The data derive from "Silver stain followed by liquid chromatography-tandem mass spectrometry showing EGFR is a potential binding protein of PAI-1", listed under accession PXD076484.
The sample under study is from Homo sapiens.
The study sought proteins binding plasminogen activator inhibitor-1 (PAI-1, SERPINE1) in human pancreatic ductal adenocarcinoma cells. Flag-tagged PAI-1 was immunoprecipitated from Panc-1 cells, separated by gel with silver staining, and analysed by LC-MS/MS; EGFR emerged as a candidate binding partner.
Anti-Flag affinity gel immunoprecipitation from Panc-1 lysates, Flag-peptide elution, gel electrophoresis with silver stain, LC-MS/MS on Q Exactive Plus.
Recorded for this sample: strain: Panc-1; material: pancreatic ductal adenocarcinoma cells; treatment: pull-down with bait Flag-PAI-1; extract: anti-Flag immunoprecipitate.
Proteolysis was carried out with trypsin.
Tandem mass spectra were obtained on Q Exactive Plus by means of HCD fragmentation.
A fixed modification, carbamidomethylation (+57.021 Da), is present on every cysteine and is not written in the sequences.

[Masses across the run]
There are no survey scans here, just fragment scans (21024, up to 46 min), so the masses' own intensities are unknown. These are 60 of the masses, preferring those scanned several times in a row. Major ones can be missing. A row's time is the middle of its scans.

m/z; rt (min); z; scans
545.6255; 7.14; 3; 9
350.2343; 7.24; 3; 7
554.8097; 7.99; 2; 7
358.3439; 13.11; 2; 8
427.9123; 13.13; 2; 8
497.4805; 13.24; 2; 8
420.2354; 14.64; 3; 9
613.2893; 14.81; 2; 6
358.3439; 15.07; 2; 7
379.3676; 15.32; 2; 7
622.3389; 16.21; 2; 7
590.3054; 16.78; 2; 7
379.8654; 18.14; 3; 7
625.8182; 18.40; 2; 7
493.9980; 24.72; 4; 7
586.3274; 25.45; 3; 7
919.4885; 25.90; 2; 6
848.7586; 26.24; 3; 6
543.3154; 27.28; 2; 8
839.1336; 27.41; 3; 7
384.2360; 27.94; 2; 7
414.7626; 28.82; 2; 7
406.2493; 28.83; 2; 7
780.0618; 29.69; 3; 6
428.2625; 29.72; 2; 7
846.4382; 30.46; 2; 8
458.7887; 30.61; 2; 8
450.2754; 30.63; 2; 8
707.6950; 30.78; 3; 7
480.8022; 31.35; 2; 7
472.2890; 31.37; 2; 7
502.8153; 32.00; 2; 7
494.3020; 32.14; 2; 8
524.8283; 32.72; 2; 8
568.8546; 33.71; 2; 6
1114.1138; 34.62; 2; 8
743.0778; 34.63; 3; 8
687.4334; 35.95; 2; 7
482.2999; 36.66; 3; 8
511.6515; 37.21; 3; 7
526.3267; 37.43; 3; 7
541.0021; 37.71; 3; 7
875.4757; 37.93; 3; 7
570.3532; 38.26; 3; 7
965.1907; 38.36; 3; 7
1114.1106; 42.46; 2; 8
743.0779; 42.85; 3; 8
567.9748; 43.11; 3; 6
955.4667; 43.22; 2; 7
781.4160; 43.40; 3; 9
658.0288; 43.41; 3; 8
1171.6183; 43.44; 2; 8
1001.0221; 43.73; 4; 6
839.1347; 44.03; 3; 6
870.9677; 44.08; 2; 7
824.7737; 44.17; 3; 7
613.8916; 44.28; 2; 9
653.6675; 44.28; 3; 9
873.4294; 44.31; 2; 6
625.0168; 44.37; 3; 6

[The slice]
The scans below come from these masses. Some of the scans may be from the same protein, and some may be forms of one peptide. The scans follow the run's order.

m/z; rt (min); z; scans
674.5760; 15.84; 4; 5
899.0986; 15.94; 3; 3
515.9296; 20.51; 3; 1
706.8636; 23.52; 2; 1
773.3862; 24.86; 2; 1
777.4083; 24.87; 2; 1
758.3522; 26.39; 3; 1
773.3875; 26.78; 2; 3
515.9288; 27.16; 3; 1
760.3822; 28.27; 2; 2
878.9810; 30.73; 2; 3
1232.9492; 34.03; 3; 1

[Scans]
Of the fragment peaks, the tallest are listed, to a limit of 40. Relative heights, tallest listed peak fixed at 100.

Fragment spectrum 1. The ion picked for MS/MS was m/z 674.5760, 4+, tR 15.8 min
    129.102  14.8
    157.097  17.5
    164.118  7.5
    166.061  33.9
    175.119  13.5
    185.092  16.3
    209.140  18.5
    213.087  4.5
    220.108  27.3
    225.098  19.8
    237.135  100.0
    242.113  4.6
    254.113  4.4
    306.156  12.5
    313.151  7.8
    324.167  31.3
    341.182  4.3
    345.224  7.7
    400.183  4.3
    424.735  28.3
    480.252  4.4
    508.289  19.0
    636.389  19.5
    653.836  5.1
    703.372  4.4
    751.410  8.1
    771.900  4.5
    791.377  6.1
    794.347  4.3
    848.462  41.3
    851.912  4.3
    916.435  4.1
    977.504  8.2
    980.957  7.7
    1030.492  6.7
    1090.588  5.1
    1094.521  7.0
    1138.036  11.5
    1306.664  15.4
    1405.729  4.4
Identified fragments: y1 at 175.119, y3 at 345.224, y4 at 508.289, y5 at 636.389, y6 at 751.410, y7 at 848.462, y7^2 at 424.735, y8 at 977.504, y9 at 1090.588, y11 at 1306.664, y11^2 at 653.836, y12 at 1405.729, y12^2 at 703.372, y13^2 at 771.900, y14^2 at 851.912, y15^2 at 916.435, y16^2 at 980.957, y17^2 at 1030.492, y20^2 at 1138.036, y21^3 at 791.377, b2 at 237.135, b3 at 324.167, y8-H2O^2 at 480.252, b3-H2O at 306.156, b15-H2O^2 at 794.347, a2 at 209.140, internal-SP-CO at 157.097, internal-SP at 185.092, internal-PD at 213.087, internal-HS at 225.098, internal-PSG at 242.113, internal-PSGA at 313.151, internal-PDK at 341.182
Interpretation: VHSPSGAVEECHVSELEPDKYAVR (prob. 99%)

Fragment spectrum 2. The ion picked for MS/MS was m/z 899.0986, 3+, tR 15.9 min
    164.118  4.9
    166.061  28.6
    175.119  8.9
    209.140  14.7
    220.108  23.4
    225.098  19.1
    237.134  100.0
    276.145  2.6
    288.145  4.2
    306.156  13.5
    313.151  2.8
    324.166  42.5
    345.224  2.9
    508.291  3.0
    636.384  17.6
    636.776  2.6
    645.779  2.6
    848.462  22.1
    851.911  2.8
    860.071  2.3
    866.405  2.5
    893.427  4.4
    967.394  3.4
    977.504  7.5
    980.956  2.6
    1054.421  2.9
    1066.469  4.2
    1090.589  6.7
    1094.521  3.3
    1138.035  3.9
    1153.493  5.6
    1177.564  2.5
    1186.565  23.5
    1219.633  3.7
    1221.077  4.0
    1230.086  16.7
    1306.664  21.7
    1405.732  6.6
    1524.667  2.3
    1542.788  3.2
The same neutral mass as scan 1, at another charge and at about the same time. Shared peaks include that scan's y7, y8, y9, y11, y12, y14^2, y16^2 and y20^2.
Identified fragments: y1 at 175.119, y3 at 345.224, y4 at 508.291, y5 at 636.384, y7 at 848.462, y8 at 977.504, y9 at 1090.589, y10 at 1219.633, y11 at 1306.664, y12 at 1405.732, y13 at 1542.788, y14^2 at 851.911, y16^2 at 980.956, y20^2 at 1138.035, y21^2 at 1186.565, y22^2 at 1230.086, b2 at 237.134, b3 at 324.166, b11 at 1153.493, b12^2 at 645.779, y21-H2O^2 at 1177.564, y22-H2O^2 at 1221.077, b3-H2O at 306.156, b12-H2O^2 at 636.776, a2 at 209.140, precursor-NH3^3 at 893.427, internal-HS at 225.098, internal-PSGA at 313.151
Interpretation: VHSPSGAVEECHVSELEPDKYAVR (prob. 99%)

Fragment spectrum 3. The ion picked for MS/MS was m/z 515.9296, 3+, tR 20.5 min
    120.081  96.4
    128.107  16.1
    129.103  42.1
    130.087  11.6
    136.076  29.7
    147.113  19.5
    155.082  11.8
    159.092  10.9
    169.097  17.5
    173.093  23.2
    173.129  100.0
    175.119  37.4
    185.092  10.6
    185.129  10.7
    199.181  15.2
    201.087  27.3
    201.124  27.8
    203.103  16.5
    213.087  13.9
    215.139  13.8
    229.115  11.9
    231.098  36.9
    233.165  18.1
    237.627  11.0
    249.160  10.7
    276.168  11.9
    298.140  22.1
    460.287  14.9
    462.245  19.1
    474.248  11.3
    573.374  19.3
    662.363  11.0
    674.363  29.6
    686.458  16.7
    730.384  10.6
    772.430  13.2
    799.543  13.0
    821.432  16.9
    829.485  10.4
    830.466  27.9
Identified fragments: y1 at 175.119, y2 at 276.168, y3 at 462.245, y5 at 662.363, b2 at 213.087, a2 at 185.092, internal-PAE at 298.140, F immonium at 120.081, W immonium at 159.092
Interpretation: [Delta:H(2)C(2)]-GEAGVPAEFSIWTR (prob. 35%); alternatively other (prob. 65%)

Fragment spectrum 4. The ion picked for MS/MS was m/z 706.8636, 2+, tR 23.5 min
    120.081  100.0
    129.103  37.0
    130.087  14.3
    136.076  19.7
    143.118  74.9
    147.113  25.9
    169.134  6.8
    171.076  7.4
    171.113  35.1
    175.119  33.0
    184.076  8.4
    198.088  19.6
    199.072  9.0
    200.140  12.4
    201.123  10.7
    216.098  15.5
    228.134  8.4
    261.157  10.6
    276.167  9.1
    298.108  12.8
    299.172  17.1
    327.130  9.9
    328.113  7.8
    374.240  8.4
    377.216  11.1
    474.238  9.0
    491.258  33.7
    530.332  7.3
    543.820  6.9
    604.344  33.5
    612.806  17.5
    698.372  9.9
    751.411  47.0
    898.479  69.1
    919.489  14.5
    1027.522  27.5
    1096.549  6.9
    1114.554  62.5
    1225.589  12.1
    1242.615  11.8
Identified fragments: y1 at 175.119, y2 at 276.167, y3 at 377.216, y4 at 491.258, y5 at 604.344, y6 at 751.411, y7 at 898.479, y8 at 1027.522, y9 at 1114.554, y10 at 1242.615, b2 at 171.113, b3 at 299.172, y9-H2O at 1096.549, y10-NH3 at 1225.589, y10-H2O^2 at 612.806, a2 at 143.118, internal-QS-H2O at 198.088, internal-IN-CO at 200.140, internal-QS at 216.098, internal-IN at 228.134, F immonium at 120.081
Interpretation: GIQSEFFINTTR (prob. 99%)

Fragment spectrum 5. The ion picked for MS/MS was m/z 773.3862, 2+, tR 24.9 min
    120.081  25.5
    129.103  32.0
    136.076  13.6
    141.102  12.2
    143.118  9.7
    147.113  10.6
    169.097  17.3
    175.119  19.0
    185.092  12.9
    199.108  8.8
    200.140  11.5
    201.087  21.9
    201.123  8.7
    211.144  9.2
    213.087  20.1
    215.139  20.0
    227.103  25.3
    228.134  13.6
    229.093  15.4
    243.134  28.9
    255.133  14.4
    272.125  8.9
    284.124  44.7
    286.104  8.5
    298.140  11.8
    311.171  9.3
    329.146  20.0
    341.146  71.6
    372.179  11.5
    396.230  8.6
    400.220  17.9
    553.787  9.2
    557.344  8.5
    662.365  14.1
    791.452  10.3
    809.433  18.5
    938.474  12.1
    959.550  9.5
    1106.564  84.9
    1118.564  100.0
Identified fragments: y1 at 175.119, y5 at 662.365, y6 at 809.433, y7 at 938.474, y9 at 1106.564, y9^2 at 553.787, b2 at 213.087, b3 at 284.124, b4 at 341.146, a2 at 185.092, internal-PA-CO at 141.102, internal-PA at 169.097, internal-EA at 201.087, internal-SI at 201.123, internal-AGV at 228.134, internal-PAE at 298.140, F immonium at 120.081
Interpretation: [Delta:H(2)C(2)]-GEAGVPAEFSIWTR (prob. 90%)

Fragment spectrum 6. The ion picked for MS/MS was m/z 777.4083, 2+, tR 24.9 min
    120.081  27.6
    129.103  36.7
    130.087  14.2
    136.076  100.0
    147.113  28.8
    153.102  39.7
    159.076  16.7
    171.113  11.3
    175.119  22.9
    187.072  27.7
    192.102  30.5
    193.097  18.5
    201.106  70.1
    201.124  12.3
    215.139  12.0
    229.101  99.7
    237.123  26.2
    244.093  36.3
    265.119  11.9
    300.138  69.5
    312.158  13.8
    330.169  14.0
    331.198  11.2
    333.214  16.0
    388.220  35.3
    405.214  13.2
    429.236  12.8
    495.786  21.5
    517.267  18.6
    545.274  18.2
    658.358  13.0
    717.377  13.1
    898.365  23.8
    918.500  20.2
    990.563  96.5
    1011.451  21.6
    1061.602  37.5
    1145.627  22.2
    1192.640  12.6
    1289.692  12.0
Identified fragments: y1 at 147.113, y3 at 333.214, y9 at 990.563, y9^2 at 495.786, y10 at 1061.602, y11 at 1192.640, y12 at 1289.692, b2 at 265.119, y1-H2O at 129.103, y1-NH3 at 130.087, a2 at 237.123, internal-PMA at 300.138, internal-PGNYL at 545.274, internal-PGNYLI at 658.358, Y immonium at 136.076
Interpretation: YTPMAPGNYLISVK (prob. 90%)

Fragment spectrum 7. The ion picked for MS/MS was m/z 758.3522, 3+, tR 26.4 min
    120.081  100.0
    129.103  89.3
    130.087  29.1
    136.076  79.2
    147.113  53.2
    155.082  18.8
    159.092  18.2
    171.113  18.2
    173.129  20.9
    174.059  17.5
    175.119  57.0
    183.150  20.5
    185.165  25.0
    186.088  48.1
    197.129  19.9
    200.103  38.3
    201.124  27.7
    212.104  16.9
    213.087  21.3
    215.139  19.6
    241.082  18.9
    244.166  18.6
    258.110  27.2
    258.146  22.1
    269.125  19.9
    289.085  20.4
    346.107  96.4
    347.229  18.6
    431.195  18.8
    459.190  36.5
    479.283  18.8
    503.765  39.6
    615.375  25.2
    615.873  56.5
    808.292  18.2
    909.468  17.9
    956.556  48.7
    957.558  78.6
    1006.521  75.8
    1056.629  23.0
Identified fragments: y1 at 147.113, y3 at 347.229, y8 at 909.468, y9 at 1006.521, y9^2 at 503.765, y1-H2O at 129.103, y1-NH3 at 130.087, y4-NH3^2 at 215.139, b8-H2O at 808.292, internal-PGN at 269.125, Y immonium at 136.076
Interpretation: N[Deamidated]GSCGVSYIAQEPGNYEVSIK (prob. 55%); alternatively other (prob. 45%)

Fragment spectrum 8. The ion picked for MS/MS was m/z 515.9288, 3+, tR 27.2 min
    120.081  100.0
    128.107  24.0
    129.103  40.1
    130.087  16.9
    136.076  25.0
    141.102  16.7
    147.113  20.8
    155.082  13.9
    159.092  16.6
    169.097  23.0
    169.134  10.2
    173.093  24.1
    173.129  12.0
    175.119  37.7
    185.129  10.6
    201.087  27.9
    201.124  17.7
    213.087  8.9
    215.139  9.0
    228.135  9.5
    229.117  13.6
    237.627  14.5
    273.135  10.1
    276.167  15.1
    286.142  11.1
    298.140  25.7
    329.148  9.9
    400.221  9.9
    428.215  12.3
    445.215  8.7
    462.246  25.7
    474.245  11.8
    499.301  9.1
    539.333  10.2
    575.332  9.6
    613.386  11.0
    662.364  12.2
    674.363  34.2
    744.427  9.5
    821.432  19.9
Identified fragments: y1 at 175.119, y2 at 276.167, y3 at 462.246, y4 at 575.332, y5 at 662.364, b2 at 213.087, internal-AGV at 228.135, internal-PAE at 298.140, F immonium at 120.081, W immonium at 159.092
Interpretation: [Delta:H(2)C(2)]-GEAGVPAEFSIWTR (prob. 40%); alternatively other (prob. 60%)

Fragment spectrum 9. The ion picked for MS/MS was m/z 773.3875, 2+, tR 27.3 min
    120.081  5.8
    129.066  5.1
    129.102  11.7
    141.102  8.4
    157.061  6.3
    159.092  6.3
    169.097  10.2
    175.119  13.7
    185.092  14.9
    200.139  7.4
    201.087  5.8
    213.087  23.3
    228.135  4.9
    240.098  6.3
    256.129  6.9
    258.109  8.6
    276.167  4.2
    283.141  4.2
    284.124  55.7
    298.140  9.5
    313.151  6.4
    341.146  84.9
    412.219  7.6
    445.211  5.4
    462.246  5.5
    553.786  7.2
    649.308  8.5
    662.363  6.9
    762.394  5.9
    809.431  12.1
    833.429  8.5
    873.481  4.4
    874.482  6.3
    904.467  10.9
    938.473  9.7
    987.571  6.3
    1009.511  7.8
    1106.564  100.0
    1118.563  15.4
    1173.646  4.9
The same precursor as scan 5, but 2 min later. Shared peaks include scan 5's b3, b4, y1, y5, y6, y7, y9 and y9^2.
Identified fragments: y1 at 175.119, y2 at 276.167, y3 at 462.246, y5 at 662.363, y6 at 809.431, y7 at 938.473, y8 at 1009.511, y9 at 1106.564, y9^2 at 553.786, b2 at 213.087, b3 at 284.124, b4 at 341.146, a2 at 185.092, a3 at 256.129, a4 at 313.151, internal-AG at 129.066, internal-PA-CO at 141.102, internal-PA at 169.097, internal-EA at 201.087, internal-AGV at 228.135, internal-EAG-H2O at 240.098, internal-EAG at 258.109, internal-PAE at 298.140, internal-PAEF at 445.211, F immonium at 120.081, W immonium at 159.092
Interpretation: [Delta:H(2)C(2)]-GEAGVPAEFSIWTR (prob. 90%)

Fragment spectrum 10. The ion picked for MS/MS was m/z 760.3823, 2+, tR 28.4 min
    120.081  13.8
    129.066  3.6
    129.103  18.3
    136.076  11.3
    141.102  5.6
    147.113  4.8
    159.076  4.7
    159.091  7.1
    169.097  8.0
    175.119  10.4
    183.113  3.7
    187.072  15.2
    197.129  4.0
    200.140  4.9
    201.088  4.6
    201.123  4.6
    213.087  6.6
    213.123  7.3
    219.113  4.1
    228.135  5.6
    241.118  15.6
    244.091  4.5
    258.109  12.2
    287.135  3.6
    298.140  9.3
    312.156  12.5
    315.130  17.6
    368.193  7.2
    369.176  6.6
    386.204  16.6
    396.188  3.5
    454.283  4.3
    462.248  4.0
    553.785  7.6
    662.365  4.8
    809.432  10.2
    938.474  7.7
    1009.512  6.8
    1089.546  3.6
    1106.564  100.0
Against scan 5, this peptide measures about 26.01 Da lighter. Shared peaks include that scan's y1, y5, y6, y7, y9 and y9^2. Moved by the same mass: that scan's b3 to 258.109, b4 to 315.130.
Identified fragments: y1 at 175.119, y3 at 462.248, y5 at 662.365, y6 at 809.432, y7 at 938.474, y8 at 1009.512, y9 at 1106.564, y9^2 at 553.785, b2 at 187.072, b3 at 258.109, b4 at 315.130, y9-NH3 at 1089.546, b5-H2O at 396.188, a2 at 159.076, a4 at 287.135, internal-AG at 129.066, internal-PA-CO at 141.102, internal-PA at 169.097, internal-SI-H2O at 183.113, internal-VP at 197.129, internal-EA at 201.088, internal-SI at 201.123, internal-AGV at 228.135, internal-PAE at 298.140, F immonium at 120.081, W immonium at 159.091
Interpretation: GEAGVPAEFSIWTR (prob. 99%)

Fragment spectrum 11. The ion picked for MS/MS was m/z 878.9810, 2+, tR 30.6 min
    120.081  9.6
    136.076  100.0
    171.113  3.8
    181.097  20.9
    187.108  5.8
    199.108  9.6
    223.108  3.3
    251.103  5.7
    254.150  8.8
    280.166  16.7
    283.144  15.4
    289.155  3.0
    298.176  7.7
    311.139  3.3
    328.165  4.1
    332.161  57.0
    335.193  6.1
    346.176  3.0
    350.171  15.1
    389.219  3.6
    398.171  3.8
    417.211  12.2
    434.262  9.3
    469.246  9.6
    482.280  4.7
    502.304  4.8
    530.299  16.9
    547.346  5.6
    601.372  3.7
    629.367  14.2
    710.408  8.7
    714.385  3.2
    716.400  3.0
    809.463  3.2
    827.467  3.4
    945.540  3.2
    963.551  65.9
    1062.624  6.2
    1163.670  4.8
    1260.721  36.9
Identified fragments: y3 at 335.193, y4 at 434.262, y5 at 547.346, y6 at 710.408, y9 at 963.551, y9^2 at 482.280, y10 at 1062.624, y11 at 1163.670, y12 at 1260.721, b2 at 187.108, b3 at 350.171, y9-H2O at 945.540, b3-H2O at 332.161, internal-PT-CO at 171.113, internal-PT-H2O at 181.097, internal-PT at 199.108, internal-SY-CO at 223.108, internal-SY at 251.103, internal-VPG at 254.150, internal-PTV-H2O at 280.166, internal-YF-CO at 283.144, internal-PTV at 298.176, internal-YF at 311.139, internal-FPT-H2O at 328.165, internal-FPT at 346.176, internal-SYF at 398.171, internal-PGVY at 417.211, internal-PGVYI at 530.299, internal-PGVYIV at 629.367, F immonium at 120.081, Y immonium at 136.076
Interpretation: VSYFPTVPGVYIVSTK (prob. 99%)

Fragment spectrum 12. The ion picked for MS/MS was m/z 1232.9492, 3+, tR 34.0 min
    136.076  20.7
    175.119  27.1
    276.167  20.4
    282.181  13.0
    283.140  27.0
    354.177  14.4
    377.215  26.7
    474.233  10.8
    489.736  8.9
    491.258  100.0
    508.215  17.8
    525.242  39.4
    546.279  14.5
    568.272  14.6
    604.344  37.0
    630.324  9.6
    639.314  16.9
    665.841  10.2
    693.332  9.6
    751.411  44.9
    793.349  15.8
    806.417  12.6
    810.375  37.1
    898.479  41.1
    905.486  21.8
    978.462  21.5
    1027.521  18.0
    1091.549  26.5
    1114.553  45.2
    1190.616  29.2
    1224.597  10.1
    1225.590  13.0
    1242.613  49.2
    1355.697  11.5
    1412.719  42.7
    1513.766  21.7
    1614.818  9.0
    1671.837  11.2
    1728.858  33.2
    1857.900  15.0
Relative to scan 4, the neutral mass is about 2284.11 Da heavier. The peaks in common include scan 4's y3, y4, y5, y6, y7, y8, y9 and y10.
Identified fragments: y1 at 175.119, y2 at 276.167, y3 at 377.215, y4 at 491.258, y5 at 604.344, y6 at 751.411, y7 at 898.479, y8 at 1027.521, y9 at 1114.553, y10 at 1242.613, y11 at 1355.697, y12 at 1412.719, y13 at 1513.766, y14 at 1614.818, y15 at 1671.837, y16 at 1728.858, y17 at 1857.900, b6 at 568.272, b7 at 639.314, b9 at 810.375, b11 at 978.462, b12 at 1091.549, b13 at 1190.616, y4-NH3 at 474.233, y10-H2O at 1224.597, y10-NH3 at 1225.590, b9-NH3 at 793.349, internal-PAL at 282.181, internal-PGQ at 283.140, internal-PGQA at 354.177, internal-PGQAGN at 525.242, Y immonium at 136.076
Interpretation: VGEPGQAGNPALVSAYGTGLEGGTTGIQSEFFINTTR (prob. 99%)

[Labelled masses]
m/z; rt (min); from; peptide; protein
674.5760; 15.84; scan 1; VHSPSGAVEECHVSELEPDKYAVR; FLNB
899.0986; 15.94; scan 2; VHSPSGAVEECHVSELEPDKYAVR; FLNB
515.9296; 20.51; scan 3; [Delta:H(2)C(2)]-GEAGVPAEFSIWTR (only a guess); FLNB, if the peptide is right
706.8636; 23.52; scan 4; GIQSEFFINTTR; FLNB
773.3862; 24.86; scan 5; [Delta:H(2)C(2)]-GEAGVPAEFSIWTR; FLNB
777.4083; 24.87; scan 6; YTPMAPGNYLISVK; FLNB
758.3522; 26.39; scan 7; N[Deamidated]GSCGVSYIAQEPGNYEVSIK (uncertain); FLNB, if the peptide is right
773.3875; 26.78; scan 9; [Delta:H(2)C(2)]-GEAGVPAEFSIWTR; FLNB
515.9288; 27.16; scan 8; [Delta:H(2)C(2)]-GEAGVPAEFSIWTR (only a guess); FLNB, if the peptide is right
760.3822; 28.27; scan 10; GEAGVPAEFSIWTR; FLNB
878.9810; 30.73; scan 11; VSYFPTVPGVYIVSTK; FLNB
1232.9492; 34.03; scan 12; VGEPGQAGNPALVSAYGTGLEGGTTGIQSEFFINTTR; FLNB

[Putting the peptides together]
- Scans 1, 2, 4, 5, 6, 9, 10, 11 and 12: 6 peptides of Filamin-B (FLNB, O75369). These scans cover residues 2059-2074, 2206-2219, 2323-2346, 2375-2411 and 2442-2455 of its 2602 residues. Scans 3, 7 and 8 may belong here too.